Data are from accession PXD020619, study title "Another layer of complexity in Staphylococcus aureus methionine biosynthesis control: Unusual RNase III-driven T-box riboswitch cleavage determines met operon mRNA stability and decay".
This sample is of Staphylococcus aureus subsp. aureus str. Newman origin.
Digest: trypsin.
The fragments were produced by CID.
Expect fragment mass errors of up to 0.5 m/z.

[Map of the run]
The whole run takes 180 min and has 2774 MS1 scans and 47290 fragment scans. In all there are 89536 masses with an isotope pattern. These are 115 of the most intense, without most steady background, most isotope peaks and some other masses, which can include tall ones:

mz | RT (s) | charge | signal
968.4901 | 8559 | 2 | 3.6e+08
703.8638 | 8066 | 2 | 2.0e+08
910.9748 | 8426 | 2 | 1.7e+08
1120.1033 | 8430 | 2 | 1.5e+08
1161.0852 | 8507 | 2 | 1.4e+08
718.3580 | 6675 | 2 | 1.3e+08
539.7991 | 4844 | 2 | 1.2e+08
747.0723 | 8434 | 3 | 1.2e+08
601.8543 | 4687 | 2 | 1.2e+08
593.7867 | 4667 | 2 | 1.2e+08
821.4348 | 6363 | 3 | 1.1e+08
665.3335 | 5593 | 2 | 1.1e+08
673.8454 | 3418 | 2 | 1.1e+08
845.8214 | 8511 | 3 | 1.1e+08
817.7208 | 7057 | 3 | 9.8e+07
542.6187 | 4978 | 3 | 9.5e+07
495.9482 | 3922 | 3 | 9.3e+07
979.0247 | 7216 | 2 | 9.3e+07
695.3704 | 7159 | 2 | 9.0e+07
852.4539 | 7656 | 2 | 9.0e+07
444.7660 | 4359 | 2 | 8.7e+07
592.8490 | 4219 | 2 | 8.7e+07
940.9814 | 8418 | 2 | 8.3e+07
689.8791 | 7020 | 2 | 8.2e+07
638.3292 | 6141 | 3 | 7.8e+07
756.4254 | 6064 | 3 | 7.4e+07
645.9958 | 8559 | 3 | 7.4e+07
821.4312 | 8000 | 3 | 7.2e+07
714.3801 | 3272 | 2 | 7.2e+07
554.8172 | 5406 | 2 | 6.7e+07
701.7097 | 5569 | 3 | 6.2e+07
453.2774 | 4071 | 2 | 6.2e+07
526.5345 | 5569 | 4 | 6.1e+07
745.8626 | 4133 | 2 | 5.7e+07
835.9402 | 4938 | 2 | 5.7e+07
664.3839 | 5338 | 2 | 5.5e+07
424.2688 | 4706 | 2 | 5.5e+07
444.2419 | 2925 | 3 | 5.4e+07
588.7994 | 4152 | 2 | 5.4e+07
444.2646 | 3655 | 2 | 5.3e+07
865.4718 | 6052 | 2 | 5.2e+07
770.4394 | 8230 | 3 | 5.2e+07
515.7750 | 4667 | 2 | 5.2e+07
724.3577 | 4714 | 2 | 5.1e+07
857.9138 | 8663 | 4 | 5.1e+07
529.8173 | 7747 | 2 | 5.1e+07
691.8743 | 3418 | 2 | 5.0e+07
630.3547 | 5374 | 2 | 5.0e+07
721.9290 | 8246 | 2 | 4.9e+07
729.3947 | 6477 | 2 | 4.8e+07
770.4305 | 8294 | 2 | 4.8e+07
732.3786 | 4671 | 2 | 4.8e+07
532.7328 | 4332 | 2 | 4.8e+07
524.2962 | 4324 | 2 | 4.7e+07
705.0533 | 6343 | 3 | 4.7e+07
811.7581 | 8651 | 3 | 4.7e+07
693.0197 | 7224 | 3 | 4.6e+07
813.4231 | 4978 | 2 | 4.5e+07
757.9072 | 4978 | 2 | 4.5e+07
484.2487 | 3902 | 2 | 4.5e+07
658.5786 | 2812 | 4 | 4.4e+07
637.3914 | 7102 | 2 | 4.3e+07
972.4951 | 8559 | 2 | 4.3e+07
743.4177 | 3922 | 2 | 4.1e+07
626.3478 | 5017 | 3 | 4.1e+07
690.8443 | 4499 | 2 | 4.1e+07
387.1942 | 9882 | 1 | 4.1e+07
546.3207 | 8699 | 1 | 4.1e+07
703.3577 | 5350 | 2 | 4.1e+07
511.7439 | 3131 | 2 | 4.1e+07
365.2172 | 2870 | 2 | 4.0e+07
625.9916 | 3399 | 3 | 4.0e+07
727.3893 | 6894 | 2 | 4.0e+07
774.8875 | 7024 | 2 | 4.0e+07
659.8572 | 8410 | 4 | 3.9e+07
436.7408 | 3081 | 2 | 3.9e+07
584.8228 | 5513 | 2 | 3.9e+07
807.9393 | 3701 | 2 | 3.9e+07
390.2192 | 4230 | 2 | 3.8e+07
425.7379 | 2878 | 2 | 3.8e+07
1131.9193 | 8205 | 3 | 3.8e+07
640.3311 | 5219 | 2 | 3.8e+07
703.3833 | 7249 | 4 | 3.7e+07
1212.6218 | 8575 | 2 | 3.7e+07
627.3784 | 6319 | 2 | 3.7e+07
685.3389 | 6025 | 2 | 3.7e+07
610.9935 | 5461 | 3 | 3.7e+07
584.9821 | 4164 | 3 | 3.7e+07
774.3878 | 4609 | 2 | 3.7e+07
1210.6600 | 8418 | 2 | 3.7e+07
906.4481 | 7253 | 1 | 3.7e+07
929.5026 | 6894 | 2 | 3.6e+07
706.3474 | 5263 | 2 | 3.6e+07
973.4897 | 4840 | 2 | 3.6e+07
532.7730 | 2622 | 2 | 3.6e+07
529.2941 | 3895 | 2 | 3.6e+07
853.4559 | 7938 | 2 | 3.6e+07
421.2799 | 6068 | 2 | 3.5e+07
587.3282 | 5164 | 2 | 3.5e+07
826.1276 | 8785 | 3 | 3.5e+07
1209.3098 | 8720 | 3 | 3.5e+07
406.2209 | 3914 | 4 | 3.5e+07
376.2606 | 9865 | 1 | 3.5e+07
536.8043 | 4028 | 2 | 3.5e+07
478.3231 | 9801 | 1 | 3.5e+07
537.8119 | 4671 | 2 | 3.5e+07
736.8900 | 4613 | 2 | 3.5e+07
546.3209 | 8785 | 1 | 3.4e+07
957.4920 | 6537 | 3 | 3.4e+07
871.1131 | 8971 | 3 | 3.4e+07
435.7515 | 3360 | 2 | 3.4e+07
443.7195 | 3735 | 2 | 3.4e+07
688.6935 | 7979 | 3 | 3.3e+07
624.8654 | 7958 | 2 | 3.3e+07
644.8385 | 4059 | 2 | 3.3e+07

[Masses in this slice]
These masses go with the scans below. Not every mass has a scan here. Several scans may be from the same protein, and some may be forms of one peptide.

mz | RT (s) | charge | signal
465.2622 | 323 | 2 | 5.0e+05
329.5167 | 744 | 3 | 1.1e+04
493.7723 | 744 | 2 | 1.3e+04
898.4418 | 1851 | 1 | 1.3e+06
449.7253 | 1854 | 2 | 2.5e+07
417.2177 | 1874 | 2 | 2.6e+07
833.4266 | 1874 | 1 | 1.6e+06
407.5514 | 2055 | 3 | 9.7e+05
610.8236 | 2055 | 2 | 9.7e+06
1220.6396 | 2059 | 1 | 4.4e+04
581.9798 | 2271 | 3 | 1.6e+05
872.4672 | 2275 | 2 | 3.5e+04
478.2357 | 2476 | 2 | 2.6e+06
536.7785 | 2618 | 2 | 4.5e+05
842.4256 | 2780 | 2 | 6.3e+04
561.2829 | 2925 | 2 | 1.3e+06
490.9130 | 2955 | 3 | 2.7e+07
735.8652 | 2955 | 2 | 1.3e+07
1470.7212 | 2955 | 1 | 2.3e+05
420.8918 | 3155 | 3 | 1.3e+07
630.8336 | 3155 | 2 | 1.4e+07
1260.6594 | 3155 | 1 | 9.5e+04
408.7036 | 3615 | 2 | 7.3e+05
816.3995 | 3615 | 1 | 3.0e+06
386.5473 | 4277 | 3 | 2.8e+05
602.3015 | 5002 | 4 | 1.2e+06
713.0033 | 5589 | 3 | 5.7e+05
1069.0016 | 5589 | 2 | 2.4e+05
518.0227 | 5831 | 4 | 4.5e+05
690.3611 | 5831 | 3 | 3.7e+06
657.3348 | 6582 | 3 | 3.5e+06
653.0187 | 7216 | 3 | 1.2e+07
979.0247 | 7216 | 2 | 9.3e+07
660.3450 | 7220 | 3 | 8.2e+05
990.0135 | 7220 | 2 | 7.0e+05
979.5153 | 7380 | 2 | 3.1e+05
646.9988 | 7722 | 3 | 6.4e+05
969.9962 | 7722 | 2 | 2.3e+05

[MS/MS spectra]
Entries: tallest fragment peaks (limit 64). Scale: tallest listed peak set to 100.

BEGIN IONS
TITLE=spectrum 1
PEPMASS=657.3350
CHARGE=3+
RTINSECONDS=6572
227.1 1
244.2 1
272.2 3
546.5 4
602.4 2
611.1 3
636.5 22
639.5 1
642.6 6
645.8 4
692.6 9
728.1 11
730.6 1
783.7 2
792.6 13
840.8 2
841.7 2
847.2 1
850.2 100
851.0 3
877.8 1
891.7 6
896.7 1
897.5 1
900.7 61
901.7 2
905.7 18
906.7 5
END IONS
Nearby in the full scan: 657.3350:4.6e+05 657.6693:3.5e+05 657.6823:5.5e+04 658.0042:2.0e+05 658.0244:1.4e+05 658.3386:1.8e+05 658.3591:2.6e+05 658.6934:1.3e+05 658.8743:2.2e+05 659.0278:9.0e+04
Peptide call: (cam)-ITDEAYETFLKNEIAR (confidence 0.80)
Protein: 5-methyltetrahydropteroyltriglutamate--homocysteine methyltransferase (metE, A6QE38), if the peptide is right
Ion assignments:
272.2 → b2
546.5 → y9^2
602.4 → y5
611.1 → y10^2
692.6 → y11^2
728.1 → y12^2
792.6 → y13^2
850.2 → y14^2
891.7 → y15-18^2
900.7 → y15^2

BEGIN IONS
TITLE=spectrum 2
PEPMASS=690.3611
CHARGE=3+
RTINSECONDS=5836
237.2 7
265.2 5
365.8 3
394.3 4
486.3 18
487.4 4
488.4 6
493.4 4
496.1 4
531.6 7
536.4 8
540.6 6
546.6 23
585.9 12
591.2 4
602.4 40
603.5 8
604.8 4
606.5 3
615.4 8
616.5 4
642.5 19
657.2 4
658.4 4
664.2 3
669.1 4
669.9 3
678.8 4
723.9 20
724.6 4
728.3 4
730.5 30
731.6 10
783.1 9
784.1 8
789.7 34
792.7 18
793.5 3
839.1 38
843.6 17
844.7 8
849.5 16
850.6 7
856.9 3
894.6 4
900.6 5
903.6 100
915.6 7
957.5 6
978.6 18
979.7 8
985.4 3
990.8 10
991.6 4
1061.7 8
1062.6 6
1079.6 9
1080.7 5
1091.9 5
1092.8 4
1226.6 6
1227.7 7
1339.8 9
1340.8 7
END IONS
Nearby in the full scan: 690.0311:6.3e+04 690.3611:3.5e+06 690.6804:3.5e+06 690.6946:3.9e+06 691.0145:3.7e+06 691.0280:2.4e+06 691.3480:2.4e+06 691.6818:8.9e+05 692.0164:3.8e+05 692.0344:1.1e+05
Peptide call: RITDEAYETFLKNEIAR (confidence 0.99)
Protein: 5-methyltetrahydropteroyltriglutamate--homocysteine methyltransferase (metE, A6QE38)
Ion assignments:
365.8 → y6^2
486.3 → b4
487.4 → b4+i
488.4 → y4
496.1 → y8^2
546.6 → y9^2
602.4 → y5
603.5 → y5+i
615.4 → b5
616.5 → b5+i
658.4 → a6
730.5 → y6
731.6 → y6+i
792.7 → y13^2
843.6 → y7
844.7 → y7+i
849.5 → b7
850.6 → b7+i
900.6 → y15^2
903.6 → b15-18^2
978.6 → b8
979.7 → b8+i
990.8 → y8
991.6 → y8+i
1061.7 → b9-18
1079.6 → b9
1080.7 → b9+i
1226.6 → b10
1339.8 → b11
1340.8 → b11+i

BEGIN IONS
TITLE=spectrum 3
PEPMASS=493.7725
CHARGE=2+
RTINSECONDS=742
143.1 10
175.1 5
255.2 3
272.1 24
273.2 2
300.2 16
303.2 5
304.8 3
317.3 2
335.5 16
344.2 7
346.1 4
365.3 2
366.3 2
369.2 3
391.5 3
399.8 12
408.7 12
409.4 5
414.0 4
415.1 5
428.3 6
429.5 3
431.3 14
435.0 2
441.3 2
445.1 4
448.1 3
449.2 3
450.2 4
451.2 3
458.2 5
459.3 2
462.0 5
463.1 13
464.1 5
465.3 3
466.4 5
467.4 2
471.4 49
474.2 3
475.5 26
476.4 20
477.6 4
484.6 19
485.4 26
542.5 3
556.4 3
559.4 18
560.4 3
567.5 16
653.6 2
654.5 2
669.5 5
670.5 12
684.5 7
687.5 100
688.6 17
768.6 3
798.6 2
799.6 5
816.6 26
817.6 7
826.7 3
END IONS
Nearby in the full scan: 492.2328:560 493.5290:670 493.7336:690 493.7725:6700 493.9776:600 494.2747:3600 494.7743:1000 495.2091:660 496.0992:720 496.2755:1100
Peptide call: (cam)-IEQQQKR (confidence 0.85)
Protein: 5-methyltetrahydropteroyltriglutamate--homocysteine methyltransferase (metE, A6QE38)
Ion assignments:
143.1 → a1
272.1 → a2
300.2 → b2
303.2 → y2
399.8 → y6-18^2
428.3 → b3
431.3 → y3
484.6 → precursor-18^2
542.5 → y4-17
556.4 → b4
559.4 → y4
560.4 → y4+i
670.5 → y5-17
684.5 → b5
687.5 → y5
688.6 → y5+i
799.6 → y6-17
816.6 → y6
817.6 → y6+i

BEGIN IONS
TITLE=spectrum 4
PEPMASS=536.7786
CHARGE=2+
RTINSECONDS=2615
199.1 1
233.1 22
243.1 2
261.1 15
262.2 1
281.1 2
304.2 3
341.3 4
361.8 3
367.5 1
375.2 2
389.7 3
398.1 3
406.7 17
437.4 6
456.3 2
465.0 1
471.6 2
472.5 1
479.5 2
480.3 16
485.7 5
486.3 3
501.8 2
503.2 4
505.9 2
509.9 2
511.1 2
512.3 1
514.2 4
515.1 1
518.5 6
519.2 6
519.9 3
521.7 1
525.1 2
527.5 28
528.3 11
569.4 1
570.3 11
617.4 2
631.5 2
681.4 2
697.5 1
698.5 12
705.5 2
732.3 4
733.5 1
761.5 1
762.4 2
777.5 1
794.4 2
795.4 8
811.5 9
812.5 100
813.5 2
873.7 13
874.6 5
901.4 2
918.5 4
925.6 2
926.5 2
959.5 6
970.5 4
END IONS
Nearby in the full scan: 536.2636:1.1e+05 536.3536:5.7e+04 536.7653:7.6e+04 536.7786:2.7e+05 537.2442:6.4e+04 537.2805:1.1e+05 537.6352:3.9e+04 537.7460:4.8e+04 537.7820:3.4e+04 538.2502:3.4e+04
Peptide call: LFNQNDSVK(+8) (confidence 0.99)
Protein: 5-methyltetrahydropteroyltriglutamate--homocysteine methyltransferase (metE, A6QE38)
Ion assignments:
233.1 → a2
261.1 → b2
341.3 → y3
375.2 → b3
406.7 → y7^2
456.3 → y4
480.3 → y8^2
486.3 → b4-17
503.2 → b4
570.3 → y5
698.5 → y6
732.3 → b6
733.5 → b6+i
795.4 → y7-17
812.5 → y7
813.5 → y7+i
918.5 → b8
959.5 → y8

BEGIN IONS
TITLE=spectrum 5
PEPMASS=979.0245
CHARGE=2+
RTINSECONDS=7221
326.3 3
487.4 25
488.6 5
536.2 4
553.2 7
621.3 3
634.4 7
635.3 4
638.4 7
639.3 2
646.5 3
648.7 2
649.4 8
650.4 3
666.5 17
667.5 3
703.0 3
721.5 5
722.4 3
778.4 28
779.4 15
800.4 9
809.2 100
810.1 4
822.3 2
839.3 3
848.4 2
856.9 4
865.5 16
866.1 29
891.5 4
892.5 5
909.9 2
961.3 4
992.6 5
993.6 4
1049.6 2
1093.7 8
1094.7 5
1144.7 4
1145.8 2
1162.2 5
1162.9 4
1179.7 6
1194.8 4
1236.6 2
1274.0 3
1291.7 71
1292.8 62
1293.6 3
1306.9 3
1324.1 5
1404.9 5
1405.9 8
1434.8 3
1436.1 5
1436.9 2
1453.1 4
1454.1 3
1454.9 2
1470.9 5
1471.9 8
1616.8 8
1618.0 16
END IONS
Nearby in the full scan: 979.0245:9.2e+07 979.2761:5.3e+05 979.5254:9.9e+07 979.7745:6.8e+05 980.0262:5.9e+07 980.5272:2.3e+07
Peptide call: LNLPDLPTTTIGSFPQSR (confidence 0.99)
Protein: 5-methyltetrahydropteroyltriglutamate--homocysteine methyltransferase (metE, A6QE38)
Ion assignments:
487.4 → y4
634.4 → y5
635.3 → y5+i
638.4 → a6
646.5 → y12^2
649.4 → b6-17
650.4 → b6-17+i
666.5 → b6
667.5 → b6+i
703.0 → y13^2
721.5 → y6
722.4 → y6+i
778.4 → y7
779.4 → y7+i
809.2 → y15^2
865.5 → y16^2
891.5 → y8
992.6 → y9
993.6 → y9+i
1049.6 → b10-17
1093.7 → y10
1094.7 → y10+i
1179.7 → b11
1194.8 → y11
1236.6 → b12
1291.7 → y12
1292.8 → y12+i
1306.9 → b13-17
1404.9 → y13
1470.9 → b14
1616.8 → y15

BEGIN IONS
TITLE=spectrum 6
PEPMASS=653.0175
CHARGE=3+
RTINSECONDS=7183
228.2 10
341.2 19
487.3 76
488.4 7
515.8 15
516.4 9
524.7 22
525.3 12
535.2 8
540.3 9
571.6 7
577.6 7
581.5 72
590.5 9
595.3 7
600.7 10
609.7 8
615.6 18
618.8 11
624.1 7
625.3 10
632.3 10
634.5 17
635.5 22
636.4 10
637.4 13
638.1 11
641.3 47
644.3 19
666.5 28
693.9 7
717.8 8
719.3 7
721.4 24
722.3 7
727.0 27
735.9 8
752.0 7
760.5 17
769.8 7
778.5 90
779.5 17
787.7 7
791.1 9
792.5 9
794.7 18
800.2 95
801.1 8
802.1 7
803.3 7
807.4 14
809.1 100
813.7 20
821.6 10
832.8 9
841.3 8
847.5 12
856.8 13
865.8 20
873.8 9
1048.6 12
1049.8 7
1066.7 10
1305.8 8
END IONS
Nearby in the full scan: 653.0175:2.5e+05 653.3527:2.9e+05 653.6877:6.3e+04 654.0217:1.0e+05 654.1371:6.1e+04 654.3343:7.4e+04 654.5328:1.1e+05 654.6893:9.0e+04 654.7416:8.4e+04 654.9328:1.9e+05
Same neutral mass as scan 5, at another charge. Recurring here: that scan's b6, y4, y5, y6, y7, y15^2 and y16^2.
Peptide call: LNLPDLPTTTIGSFPQSR (confidence 0.99)
Protein: 5-methyltetrahydropteroyltriglutamate--homocysteine methyltransferase (metE, A6QE38)
Ion assignments:
228.2 → b2
341.2 → b3
487.3 → y4
488.4 → y4+i
535.2 → b5-18
581.5 → b11-18^2
590.5 → b11^2
618.8 → b12^2
634.5 → y5
666.5 → b6
693.9 → y13-18^2
721.4 → y6
722.3 → y6+i
727.0 → b14-18^2
735.9 → b14^2
760.5 → y14^2
778.5 → y7
779.5 → y7+i
800.2 → y15-18^2
809.1 → y15^2
847.5 → b8-17
865.8 → y16^2
1048.6 → b10-18
1049.8 → b10-18+i
1066.7 → b10
1305.8 → b13-18

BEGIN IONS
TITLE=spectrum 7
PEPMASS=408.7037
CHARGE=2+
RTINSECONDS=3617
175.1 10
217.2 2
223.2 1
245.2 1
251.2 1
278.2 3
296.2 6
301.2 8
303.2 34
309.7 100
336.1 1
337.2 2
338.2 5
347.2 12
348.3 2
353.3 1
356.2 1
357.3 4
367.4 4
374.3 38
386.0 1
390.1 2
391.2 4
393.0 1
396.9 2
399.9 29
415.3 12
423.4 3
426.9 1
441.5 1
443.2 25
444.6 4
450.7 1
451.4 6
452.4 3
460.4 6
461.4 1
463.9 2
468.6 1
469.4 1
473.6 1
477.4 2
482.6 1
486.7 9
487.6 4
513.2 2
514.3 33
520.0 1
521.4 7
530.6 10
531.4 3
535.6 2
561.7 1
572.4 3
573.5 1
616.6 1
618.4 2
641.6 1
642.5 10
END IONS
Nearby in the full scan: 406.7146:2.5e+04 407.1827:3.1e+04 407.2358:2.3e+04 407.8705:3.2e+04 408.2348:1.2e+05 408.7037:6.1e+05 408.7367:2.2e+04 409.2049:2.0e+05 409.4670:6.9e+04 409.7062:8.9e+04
Peptide call: (pyro)-QSPFAQR (confidence 0.99)
Protein: 5-methyltetrahydropteroyltriglutamate--homocysteine methyltransferase (metE, A6QE38)
Ion assignments:
175.1 → y1
278.2 → b3-18
296.2 → b3
303.2 → y2
309.7 → y5^2
357.3 → y3-17
374.3 → y3
399.9 → precursor-18^2
415.3 → a4
443.2 → b4
514.3 → b5
521.4 → y4
642.5 → b6

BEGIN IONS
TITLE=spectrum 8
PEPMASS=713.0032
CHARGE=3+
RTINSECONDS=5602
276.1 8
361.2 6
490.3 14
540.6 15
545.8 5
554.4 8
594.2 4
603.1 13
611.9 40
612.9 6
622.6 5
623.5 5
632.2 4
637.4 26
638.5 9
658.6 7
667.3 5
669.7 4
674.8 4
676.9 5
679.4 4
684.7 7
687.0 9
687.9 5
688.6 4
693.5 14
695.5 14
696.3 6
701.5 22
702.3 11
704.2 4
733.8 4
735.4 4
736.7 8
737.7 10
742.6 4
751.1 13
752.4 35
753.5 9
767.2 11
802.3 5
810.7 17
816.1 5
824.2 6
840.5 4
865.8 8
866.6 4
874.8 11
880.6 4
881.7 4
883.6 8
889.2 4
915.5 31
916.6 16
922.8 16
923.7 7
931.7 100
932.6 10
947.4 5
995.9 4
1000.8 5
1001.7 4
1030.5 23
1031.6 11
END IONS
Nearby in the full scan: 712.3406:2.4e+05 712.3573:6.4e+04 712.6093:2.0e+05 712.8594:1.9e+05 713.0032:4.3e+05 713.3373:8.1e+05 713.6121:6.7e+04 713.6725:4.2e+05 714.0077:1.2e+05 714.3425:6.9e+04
Peptide call: FQNQSFKNLDYDFESVR (confidence 0.99)
Protein: 5-methyltetrahydropteroyltriglutamate--homocysteine methyltransferase (metE, A6QE38)
Ion assignments:
276.1 → b2
361.2 → y3
490.3 → y4
554.4 → b9^2
611.9 → b10^2
637.4 → y5
638.5 → y5+i
693.5 → y11^2 or b11^2
751.1 → b12^2
752.4 → y6 or b6
767.2 → y12^2
810.7 → y13^2
874.8 → y14^2
915.5 → y7
916.6 → y7+i
931.7 → y15^2
1030.5 → y8
1031.6 → y8+i

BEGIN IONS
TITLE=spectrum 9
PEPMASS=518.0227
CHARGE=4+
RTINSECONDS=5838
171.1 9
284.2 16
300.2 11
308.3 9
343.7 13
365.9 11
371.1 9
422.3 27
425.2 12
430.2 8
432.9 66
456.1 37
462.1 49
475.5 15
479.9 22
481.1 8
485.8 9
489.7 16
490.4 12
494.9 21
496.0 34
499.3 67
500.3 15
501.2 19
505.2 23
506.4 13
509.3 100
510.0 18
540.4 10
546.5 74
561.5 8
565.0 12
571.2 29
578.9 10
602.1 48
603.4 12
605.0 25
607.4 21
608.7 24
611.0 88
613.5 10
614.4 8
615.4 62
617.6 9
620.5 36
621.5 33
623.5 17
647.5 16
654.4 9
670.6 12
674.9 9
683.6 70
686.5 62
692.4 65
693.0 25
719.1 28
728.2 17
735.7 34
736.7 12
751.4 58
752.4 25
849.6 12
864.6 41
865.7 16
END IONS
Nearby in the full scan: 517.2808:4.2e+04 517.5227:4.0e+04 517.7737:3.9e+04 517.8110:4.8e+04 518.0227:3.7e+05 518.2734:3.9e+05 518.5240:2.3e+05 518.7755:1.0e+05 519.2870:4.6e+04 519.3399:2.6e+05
The same neutral mass as scan 2, at another charge and at about the same time. Recurring here: that scan's b5, b7, y8^2 and y9^2.
Peptide call: RITDEAYETFLKNEIAR (confidence 0.99)
Protein: 5-methyltetrahydropteroyltriglutamate--homocysteine methyltransferase (metE, A6QE38)
Ion assignments:
308.3 → b5^2
371.1 → b3
425.2 → b7^2
462.1 → y11^3
496.0 → y8^2
540.4 → b9^2
546.5 → y9^2
602.1 → y5 or y10-18^2
611.0 → y10^2
615.4 → b5
670.6 → b11^2
686.5 → b6
692.4 → y11^2
728.2 → y12^2
849.6 → b7

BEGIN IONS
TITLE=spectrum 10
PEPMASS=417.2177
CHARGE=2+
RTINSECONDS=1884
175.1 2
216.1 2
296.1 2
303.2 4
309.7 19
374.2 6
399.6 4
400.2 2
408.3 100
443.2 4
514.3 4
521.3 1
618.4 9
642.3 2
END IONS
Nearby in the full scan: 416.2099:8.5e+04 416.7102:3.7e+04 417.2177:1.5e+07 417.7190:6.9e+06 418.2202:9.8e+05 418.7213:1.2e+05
Against scan 7, this peptide measures about 17.03 Da heavier. Recurring here: scan 7's y1, y2, y3, y4 and y5^2.
Peptide call: QSPFAQR (confidence 0.99)
Protein: 5-methyltetrahydropteroyltriglutamate--homocysteine methyltransferase (metE, A6QE38)
Ion assignments:
175.1 → y1
216.1 → b2
296.1 → b3-17
303.2 → y2
309.7 → y5^2
374.2 → y3
408.3 → precursor-18^2
443.2 → b4-17
514.3 → b5-17
521.3 → y4
618.4 → y5
642.3 → b6-17

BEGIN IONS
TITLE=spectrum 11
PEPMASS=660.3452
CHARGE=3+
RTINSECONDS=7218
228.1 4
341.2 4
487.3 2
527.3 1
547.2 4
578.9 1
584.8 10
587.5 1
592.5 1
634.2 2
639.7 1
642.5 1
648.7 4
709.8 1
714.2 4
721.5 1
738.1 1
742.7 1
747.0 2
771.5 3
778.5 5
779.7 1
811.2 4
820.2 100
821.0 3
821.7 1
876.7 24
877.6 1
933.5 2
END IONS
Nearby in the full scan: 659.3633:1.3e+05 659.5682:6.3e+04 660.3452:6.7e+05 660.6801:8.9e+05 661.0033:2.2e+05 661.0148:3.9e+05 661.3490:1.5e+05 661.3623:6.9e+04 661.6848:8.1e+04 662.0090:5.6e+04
Relative to scan 5, the neutral mass is about 21.98 Da heavier. Recurring here: scan 5's y4, y5 and y7. Moved by the same mass, divided by the ion's charge: that scan's y15^2 to 820.2, y16^2 to 876.7.
Peptide call: LNLPDLPTTTIGSFPQSR, carrying a sodium ion in place of a proton (+21.982 Da) at an undetermined site (confidence 0.90)
Protein: 5-methyltetrahydropteroyltriglutamate--homocysteine methyltransferase (metE, A6QE38)
Ion assignments:
228.1 → b2
341.2 → b3
487.3 → y4
634.2 → y5
771.5 → y14^2
778.5 → y7
779.7 → y7+i
820.2 → y15^2
876.7 → y16^2

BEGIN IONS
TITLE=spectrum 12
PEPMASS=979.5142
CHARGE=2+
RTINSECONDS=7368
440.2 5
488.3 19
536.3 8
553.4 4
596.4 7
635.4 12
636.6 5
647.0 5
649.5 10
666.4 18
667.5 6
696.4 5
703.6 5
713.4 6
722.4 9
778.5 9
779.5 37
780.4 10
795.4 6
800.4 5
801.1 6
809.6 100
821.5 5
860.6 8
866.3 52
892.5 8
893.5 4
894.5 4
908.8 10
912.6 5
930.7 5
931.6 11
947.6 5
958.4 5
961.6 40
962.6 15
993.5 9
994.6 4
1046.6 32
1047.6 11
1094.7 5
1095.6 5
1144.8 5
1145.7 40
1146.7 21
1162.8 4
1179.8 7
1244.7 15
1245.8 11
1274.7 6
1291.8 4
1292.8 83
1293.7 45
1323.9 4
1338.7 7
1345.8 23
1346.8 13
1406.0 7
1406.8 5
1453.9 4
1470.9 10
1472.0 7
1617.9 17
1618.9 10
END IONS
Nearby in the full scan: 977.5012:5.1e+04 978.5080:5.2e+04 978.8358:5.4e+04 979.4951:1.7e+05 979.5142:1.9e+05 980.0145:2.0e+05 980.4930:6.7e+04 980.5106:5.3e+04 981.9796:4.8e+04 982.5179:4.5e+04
Compared with scan 5, this peptide measures about 0.98 Da heavier. The peaks in common include that scan's b6, b11, b14 and y15^2.
Peptide call: LNLPDLPTTTIGSFPQ(deam)SR (confidence 0.95)
Protein: 5-methyltetrahydropteroyltriglutamate--homocysteine methyltransferase (metE, A6QE38)
Ion assignments:
488.3 → y4
536.3 → b5-17
553.4 → b5
635.4 → y5
647.0 → y12^2
649.5 → b6-17
666.4 → b6
667.5 → b6+i
703.6 → y13^2
722.4 → y6
779.5 → y7
780.4 → y7+i
809.6 → y15^2
866.3 → y16^2
892.5 → y8
893.5 → y8+i
947.6 → b9-18
993.5 → y9
994.6 → y9+i
1094.7 → y10
1162.8 → b11-17
1179.8 → b11
1274.7 → y12-18
1292.8 → y12
1293.7 → y12+i
1323.9 → b13
1453.9 → b14-17
1470.9 → b14
1472.0 → b14+i
1617.9 → y15
1618.9 → y15+i

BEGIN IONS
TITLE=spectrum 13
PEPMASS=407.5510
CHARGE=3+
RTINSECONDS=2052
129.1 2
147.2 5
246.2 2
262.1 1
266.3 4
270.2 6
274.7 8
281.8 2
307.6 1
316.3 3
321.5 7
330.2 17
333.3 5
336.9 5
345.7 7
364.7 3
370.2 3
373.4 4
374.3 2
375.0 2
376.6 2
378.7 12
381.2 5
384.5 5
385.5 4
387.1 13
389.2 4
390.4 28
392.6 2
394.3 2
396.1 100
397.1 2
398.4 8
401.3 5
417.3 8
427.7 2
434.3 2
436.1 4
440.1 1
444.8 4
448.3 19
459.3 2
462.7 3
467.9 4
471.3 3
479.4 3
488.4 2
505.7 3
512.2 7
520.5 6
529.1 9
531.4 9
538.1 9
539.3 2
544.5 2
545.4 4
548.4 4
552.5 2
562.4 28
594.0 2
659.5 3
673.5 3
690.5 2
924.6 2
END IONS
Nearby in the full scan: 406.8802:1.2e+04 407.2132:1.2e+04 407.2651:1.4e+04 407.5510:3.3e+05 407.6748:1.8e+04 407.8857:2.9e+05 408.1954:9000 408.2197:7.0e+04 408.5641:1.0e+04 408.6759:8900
Peptide call: RLFNQNDSVK (confidence 0.99)
Protein: 5-methyltetrahydropteroyltriglutamate--homocysteine methyltransferase (metE, A6QE38)
Ion assignments:
147.2 → y1
246.2 → y2
266.3 → b4^2
270.2 → b2
281.8 → y5^2
316.3 → y3-17
330.2 → b5^2
333.3 → y3
345.7 → y6^2
387.1 → b6^2
417.3 → b3
444.8 → b7^2
448.3 → y4
488.4 → b8^2
529.1 → b9-18^2 or b9-17^2
531.4 → b4
538.1 → b9^2
562.4 → y5
659.5 → b5
690.5 → y6

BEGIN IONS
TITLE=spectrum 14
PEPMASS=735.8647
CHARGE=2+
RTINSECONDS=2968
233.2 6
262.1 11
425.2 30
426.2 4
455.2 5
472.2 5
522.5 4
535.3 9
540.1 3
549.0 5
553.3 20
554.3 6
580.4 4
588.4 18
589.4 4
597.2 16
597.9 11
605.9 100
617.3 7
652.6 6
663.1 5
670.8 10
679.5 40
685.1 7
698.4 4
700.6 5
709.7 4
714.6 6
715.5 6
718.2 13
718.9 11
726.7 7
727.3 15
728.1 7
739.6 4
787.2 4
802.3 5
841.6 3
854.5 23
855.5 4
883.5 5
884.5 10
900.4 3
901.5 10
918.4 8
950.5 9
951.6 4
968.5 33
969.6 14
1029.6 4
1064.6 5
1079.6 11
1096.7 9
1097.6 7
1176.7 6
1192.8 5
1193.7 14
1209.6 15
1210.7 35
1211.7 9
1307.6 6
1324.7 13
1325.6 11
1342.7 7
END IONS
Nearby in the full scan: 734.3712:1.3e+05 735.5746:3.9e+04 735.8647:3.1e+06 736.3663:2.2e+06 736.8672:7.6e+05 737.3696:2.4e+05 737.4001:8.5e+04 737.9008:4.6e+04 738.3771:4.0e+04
Relative to scan 4, this peptide measures about 398.17 Da heavier. Recurring here: scan 4's b8. Moved by the same mass: that scan's y3 to 739.6 (y6 here), y4 to 854.5 (y7 here), y5 to 968.5 (y8 here), y6 to 1096.7 (y9 here), y7 to 1210.7 (y10 here).
Peptide call: LFNQNDSVKYDK (confidence 0.99)
Protein: 5-methyltetrahydropteroyltriglutamate--homocysteine methyltransferase (metE, A6QE38)
Ion assignments:
233.2 → a2
262.1 → y2
425.2 → y3
426.2 → y3+i
535.3 → y4-18
549.0 → y9^2
553.3 → y4
554.3 → y4+i
605.9 → y10^2
617.3 → b5
679.5 → y11^2
739.6 → y6
802.3 → b7-17
854.5 → y7
855.5 → y7+i
900.4 → b8-18
901.5 → b8-17
918.4 → b8
950.5 → y8-18
951.6 → y8-18+i
968.5 → y8
969.6 → y8+i
1029.6 → b9-17
1079.6 → y9-17
1096.7 → y9
1097.6 → y9+i
1193.7 → y10-17
1209.6 → b10
1210.7 → y10
1211.7 → y10+i
1307.6 → b11-17
1324.7 → b11
1325.6 → b11+i

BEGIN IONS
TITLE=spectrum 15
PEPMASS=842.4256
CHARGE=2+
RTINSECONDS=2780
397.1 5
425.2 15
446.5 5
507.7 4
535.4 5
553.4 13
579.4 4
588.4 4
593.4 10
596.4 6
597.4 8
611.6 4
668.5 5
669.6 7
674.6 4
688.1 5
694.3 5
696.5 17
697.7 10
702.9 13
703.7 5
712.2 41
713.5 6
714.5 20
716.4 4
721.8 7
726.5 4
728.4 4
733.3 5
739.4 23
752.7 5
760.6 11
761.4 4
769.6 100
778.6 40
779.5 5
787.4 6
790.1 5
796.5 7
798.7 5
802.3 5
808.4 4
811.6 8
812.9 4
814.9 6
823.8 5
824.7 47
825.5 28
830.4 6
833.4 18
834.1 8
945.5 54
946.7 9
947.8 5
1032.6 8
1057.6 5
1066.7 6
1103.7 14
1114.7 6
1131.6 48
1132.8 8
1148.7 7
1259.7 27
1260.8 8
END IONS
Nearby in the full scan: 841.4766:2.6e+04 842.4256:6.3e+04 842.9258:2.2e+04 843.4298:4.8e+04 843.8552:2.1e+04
Peptide call: (cam)-RLFNQNDSVKYDK (confidence 0.35)
Protein: 5-methyltetrahydropteroyltriglutamate--homocysteine methyltransferase (metE, A6QE38), if the peptide is right
Ion assignments:
425.2 → y3
446.5 → a3
535.4 → y4-18
553.4 → y4
588.4 → b4
712.2 → b11^2
716.4 → b5
739.4 → y6
769.6 → b12^2
830.4 → b6
833.4 → precursor-18^2
945.5 → b7
946.7 → b7+i
1032.6 → b8
1131.6 → b9
1132.8 → b9+i
1259.7 → b10
1260.8 → b10+i

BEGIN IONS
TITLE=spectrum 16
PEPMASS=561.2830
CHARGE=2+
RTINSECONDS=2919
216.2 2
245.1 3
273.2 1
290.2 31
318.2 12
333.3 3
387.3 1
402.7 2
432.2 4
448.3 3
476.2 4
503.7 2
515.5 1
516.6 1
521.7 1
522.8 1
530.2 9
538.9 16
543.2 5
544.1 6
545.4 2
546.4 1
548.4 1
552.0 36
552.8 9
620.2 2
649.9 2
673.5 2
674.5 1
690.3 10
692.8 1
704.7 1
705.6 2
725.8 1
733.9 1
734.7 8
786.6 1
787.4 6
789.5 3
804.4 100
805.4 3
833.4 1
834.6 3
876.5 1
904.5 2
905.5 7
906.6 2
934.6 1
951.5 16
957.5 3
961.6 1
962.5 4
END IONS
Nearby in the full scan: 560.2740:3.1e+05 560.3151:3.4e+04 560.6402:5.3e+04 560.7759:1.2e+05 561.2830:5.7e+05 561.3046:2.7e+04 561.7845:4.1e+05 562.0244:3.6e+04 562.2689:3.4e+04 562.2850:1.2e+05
Relative to scan 13, this peptide measures about 99.08 Da lighter. The peaks in common include that scan's y3, y4 and y6. Moved by the same mass: that scan's b3 to 318.2 (b2 here), b4 to 432.2 (b3 here).
Peptide call: (cam)-LFNQNDSVK (confidence 0.80)
Protein: 5-methyltetrahydropteroyltriglutamate--homocysteine methyltransferase (metE, A6QE38), if the peptide is right
Ion assignments:
290.2 → a2
318.2 → b2
333.3 → y3
432.2 → b3
448.3 → y4
476.2 → y8^2
552.0 → precursor-18^2
690.3 → y6
787.4 → y7-17
789.5 → b6
804.4 → y7
805.4 → y7+i
951.5 → y8
957.5 → b8-18

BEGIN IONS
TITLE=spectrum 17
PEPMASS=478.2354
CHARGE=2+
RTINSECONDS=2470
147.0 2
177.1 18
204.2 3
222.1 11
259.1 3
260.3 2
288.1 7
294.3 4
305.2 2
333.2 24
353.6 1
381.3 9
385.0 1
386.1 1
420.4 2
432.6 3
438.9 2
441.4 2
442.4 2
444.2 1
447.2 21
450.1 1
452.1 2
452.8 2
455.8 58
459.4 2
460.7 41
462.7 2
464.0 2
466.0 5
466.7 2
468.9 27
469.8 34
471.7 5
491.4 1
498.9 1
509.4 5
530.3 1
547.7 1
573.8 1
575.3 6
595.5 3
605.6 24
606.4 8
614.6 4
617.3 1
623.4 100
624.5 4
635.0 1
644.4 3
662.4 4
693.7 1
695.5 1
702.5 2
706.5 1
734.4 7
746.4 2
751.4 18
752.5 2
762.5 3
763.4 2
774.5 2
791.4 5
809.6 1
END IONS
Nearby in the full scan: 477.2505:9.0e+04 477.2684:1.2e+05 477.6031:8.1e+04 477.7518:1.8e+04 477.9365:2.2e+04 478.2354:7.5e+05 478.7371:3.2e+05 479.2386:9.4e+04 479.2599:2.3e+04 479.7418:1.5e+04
Peptide call: (cam)-FQNQSFK (confidence 0.90)
Protein: 5-methyltetrahydropteroyltriglutamate--homocysteine methyltransferase (metE, A6QE38)
Ion assignments:
147.0 → y1
177.1 → a1
294.3 → y2
333.2 → b2
381.3 → y3
447.2 → b3
468.9 → precursor-18^2
509.4 → y4
575.3 → b4
623.4 → y5
624.5 → y5+i
644.4 → b5-18
662.4 → b5
734.4 → y6-17
751.4 → y6
752.5 → y6+i
791.4 → b6-18

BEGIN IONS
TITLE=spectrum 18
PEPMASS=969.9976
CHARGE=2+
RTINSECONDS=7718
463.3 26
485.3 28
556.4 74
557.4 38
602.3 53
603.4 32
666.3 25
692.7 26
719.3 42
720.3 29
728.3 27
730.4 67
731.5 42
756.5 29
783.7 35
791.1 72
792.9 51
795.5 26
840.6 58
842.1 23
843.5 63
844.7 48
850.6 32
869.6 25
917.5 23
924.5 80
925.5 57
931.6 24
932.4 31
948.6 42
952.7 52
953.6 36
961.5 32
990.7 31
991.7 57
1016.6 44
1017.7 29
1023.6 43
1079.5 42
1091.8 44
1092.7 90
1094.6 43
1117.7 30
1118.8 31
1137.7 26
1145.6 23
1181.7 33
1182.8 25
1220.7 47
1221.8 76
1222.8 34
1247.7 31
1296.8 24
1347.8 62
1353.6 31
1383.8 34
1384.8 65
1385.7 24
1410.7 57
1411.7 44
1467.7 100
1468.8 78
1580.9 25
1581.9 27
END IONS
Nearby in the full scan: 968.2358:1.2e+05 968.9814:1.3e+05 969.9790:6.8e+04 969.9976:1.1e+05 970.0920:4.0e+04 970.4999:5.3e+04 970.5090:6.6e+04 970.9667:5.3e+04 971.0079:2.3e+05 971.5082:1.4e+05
Against scan 2, this peptide measures about 130.08 Da lighter. Recurring here: that scan's y5, y6, y7 and y8. Moved by the same mass: scan 2's b5 to 485.3 (b4 here), b7 to 719.3 (b6 here).
Peptide call: (+26)-ITDEAYETFLKNEIAR (confidence 0.85)
Protein: 5-methyltetrahydropteroyltriglutamate--homocysteine methyltransferase (metE, A6QE38)
Ion assignments:
485.3 → b4
556.4 → b5
602.3 → y5
692.7 → y11^2
719.3 → b6
728.3 → y12^2
730.4 → y6
843.5 → y7
931.6 → b8-18
990.7 → y8
1091.8 → y9
1220.7 → y10
1383.8 → y11
1580.9 → b13
1581.9 → b13+i

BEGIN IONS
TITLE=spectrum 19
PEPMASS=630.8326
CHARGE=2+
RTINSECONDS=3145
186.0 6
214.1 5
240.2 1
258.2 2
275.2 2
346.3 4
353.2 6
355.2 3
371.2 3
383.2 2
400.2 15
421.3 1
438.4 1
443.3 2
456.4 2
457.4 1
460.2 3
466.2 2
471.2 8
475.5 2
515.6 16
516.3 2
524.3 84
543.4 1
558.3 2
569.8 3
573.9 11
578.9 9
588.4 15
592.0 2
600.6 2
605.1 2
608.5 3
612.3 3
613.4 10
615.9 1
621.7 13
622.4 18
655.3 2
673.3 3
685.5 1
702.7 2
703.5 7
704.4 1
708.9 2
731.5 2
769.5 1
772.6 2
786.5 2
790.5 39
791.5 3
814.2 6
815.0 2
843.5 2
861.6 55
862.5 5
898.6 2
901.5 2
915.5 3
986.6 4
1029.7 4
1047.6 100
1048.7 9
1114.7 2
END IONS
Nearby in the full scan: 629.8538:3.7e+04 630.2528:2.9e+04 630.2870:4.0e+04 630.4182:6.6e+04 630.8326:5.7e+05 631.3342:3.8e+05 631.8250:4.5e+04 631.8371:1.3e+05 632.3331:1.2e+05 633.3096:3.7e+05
Peptide call: NVWASDIEAKK (confidence 0.99)
Protein: 5-methyltetrahydropteroyltriglutamate--homocysteine methyltransferase (metE, A6QE38)
Ion assignments:
214.1 → b2
346.3 → y3
400.2 → b3
471.2 → b4
475.5 → y4
515.6 → y9-18^2
524.3 → y9^2
558.3 → b5
573.9 → y10^2
588.4 → y5
621.7 → precursor-18^2
673.3 → b6
703.5 → y6
704.4 → y6+i
790.5 → y7
791.5 → y7+i
843.5 → y8-18
861.6 → y8
862.5 → y8+i
898.6 → b8-17
915.5 → b8
986.6 → b9
1029.7 → y9-18
1047.6 → y9
1048.7 → y9+i

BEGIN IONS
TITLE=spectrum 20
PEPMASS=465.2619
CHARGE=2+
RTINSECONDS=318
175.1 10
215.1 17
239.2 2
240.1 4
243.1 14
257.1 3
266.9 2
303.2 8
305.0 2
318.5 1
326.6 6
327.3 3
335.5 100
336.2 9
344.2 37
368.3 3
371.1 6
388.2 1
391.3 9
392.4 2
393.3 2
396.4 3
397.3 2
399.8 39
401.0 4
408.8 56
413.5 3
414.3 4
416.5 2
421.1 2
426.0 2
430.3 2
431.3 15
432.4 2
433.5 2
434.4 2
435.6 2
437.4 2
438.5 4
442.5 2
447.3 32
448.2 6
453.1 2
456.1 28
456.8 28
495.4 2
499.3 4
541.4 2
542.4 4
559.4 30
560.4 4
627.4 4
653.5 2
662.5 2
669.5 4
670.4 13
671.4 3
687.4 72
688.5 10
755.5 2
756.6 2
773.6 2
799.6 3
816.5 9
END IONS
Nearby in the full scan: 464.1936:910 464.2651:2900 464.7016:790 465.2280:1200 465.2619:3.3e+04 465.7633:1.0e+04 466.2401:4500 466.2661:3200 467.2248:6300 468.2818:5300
Compared with scan 3, this peptide measures about 57.02 Da lighter. Recurring here: scan 3's y2, y3, y4, y5 and y6. Moved by the same mass: scan 3's b2 to 243.1, b3 to 371.1, b4 to 499.3, b5 to 627.4.
Peptide call: IEQQQKR (confidence 0.99)
Protein: 5-methyltetrahydropteroyltriglutamate--homocysteine methyltransferase (metE, A6QE38)
Ion assignments:
175.1 → y1
215.1 → a2
243.1 → b2
303.2 → y2
344.2 → y5^2
371.1 → b3
408.8 → y6^2
414.3 → y3-17
431.3 → y3
432.4 → y3+i
456.1 → precursor-18^2
499.3 → b4
542.4 → y4-17
559.4 → y4
560.4 → y4+i
627.4 → b5
670.4 → y5-17
671.4 → y5-17+i
687.4 → y5
688.5 → y5+i
755.5 → b6
816.5 → y6

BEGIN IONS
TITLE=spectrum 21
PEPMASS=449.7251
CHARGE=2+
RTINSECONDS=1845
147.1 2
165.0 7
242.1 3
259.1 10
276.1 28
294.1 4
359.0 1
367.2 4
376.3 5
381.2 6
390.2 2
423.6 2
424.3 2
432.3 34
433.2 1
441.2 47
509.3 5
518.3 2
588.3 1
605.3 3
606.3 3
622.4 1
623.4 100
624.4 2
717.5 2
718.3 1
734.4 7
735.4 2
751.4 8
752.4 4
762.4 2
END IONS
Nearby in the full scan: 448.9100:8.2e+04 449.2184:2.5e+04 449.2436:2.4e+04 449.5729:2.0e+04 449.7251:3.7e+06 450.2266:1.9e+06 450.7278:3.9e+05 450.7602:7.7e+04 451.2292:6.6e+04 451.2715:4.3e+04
Relative to scan 17, this peptide measures about 57.02 Da lighter. The peaks in common include that scan's y2, y3, y4, y5 and y6. Moved by the same mass: that scan's b2 to 276.1, b3 to 390.2.
Peptide call: FQNQSFK (confidence 0.99)
Protein: 5-methyltetrahydropteroyltriglutamate--homocysteine methyltransferase (metE, A6QE38)
Ion assignments:
259.1 → b2-17
276.1 → b2
294.1 → y2
367.2 → y6-18^2
376.3 → y6^2
381.2 → y3
390.2 → b3
441.2 → precursor-18^2
509.3 → y4
606.3 → y5-17
623.4 → y5
624.4 → y5+i
751.4 → y6
752.4 → b6

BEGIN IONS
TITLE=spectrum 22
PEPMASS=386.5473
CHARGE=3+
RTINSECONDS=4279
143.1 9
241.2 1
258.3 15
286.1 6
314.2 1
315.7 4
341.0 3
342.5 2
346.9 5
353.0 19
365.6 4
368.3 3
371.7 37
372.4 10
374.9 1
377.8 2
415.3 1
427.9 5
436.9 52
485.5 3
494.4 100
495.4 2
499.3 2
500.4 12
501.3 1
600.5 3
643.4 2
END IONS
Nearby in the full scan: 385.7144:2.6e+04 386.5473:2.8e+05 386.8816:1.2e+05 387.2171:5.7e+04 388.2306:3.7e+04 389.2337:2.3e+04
Peptide call: (cam)-LDELDALRR (confidence 0.85)
Protein: 5-methyltetrahydropteroyltriglutamate--homocysteine methyltransferase (metE, A6QE38)
Ion assignments:
143.1 → a1
258.3 → y4^2 or a2
286.1 → b2
315.7 → y5^2
427.9 → y7-18^2
436.9 → y7^2
485.5 → y8-18^2
494.4 → y8^2
643.4 → b5

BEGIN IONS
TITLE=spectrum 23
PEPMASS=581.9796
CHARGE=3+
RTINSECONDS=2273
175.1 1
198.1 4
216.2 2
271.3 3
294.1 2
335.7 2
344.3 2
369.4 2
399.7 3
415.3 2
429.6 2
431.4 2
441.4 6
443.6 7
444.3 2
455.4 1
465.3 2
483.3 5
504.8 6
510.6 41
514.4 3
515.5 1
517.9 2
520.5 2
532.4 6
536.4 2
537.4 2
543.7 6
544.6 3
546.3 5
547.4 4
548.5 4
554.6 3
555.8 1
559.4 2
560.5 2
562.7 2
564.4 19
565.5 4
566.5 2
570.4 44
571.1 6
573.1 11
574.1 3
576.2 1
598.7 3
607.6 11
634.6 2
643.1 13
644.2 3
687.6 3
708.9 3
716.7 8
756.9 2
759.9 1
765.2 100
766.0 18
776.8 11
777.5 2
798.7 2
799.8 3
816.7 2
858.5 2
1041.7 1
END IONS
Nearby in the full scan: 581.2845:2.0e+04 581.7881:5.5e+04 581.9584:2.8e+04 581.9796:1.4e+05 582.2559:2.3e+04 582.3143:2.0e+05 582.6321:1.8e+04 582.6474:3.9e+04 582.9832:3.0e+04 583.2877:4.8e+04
Peptide call: QSPFAQRIEQQQKR (confidence 0.99)
Protein: 5-methyltetrahydropteroyltriglutamate--homocysteine methyltransferase (metE, A6QE38)
Ion assignments:
198.1 → b2-18
510.6 → y12^3
607.6 → y9^2
643.1 → y10^2
716.7 → y11^2
765.2 → y12^2
776.8 → b13-18^2 or b13-17^2

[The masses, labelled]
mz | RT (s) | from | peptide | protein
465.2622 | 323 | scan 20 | IEQQQKR | metE
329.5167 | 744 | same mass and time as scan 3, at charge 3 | (cam)-IEQQQKR | metE
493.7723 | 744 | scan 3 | (cam)-IEQQQKR | metE
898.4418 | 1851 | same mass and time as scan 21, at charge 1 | FQNQSFK | metE
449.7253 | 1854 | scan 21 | FQNQSFK | metE
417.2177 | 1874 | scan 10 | QSPFAQR | metE
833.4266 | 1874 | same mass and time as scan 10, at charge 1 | QSPFAQR | metE
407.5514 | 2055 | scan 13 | RLFNQNDSVK | metE
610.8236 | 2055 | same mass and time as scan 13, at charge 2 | RLFNQNDSVK | metE
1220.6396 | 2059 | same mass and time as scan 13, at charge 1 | RLFNQNDSVK | metE
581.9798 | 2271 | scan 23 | QSPFAQRIEQQQKR | metE
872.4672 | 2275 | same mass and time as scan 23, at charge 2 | QSPFAQRIEQQQKR | metE
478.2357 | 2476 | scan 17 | (cam)-FQNQSFK | metE
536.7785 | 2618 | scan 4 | LFNQNDSVK(+8) | metE
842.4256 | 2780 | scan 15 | (cam)-RLFNQNDSVKYDK (only a guess) | metE, if the peptide is right
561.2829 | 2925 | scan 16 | (cam)-LFNQNDSVK (uncertain) | metE, if the peptide is right
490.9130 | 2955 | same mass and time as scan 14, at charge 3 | LFNQNDSVKYDK | metE
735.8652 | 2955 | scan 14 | LFNQNDSVKYDK | metE
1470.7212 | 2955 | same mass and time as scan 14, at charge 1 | LFNQNDSVKYDK | metE
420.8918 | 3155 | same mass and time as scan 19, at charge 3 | NVWASDIEAKK | metE
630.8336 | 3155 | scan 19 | NVWASDIEAKK | metE
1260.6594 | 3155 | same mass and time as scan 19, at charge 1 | NVWASDIEAKK | metE
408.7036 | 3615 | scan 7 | (pyro)-QSPFAQR | metE
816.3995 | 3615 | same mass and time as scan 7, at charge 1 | (pyro)-QSPFAQR | metE
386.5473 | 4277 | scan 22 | (cam)-LDELDALRR | metE
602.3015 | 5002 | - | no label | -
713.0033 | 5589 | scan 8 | FQNQSFKNLDYDFESVR | metE
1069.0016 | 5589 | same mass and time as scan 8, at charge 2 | FQNQSFKNLDYDFESVR | metE
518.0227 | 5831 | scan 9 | RITDEAYETFLKNEIAR | metE
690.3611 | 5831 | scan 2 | RITDEAYETFLKNEIAR | metE
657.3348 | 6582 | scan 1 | (cam)-ITDEAYETFLKNEIAR (uncertain) | metE, if the peptide is right
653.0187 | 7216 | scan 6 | LNLPDLPTTTIGSFPQSR | metE
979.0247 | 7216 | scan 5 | LNLPDLPTTTIGSFPQSR | metE
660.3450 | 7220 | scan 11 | LNLPDLPTTTIGSFPQSR, carrying a sodium ion in place of a proton (+21.982 Da) at an undetermined site | metE
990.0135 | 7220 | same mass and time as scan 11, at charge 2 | LNLPDLPTTTIGSFPQSR, carrying a sodium ion in place of a proton (+21.982 Da) at an undetermined site | metE
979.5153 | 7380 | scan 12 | LNLPDLPTTTIGSFPQ(deam)SR | metE
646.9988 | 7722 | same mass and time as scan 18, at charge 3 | (+26)-ITDEAYETFLKNEIAR | metE
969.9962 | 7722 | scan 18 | (+26)-ITDEAYETFLKNEIAR | metE

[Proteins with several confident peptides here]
- Scans 2, 3, 4, 5, 6, 7, 8, 9, 10, 11, 12, 13, 14, 17, 18, 19, 20, 21, 22 and 23: 13 peptides of 5-methyltetrahydropteroyltriglutamate--homocysteine methyltransferase (metE, A6QE38). These scans cover residues 290-300, 348-368, 376-392, 396-427 and 440-456 of its 742 residues. Scans 1, 15 and 16 may belong here too.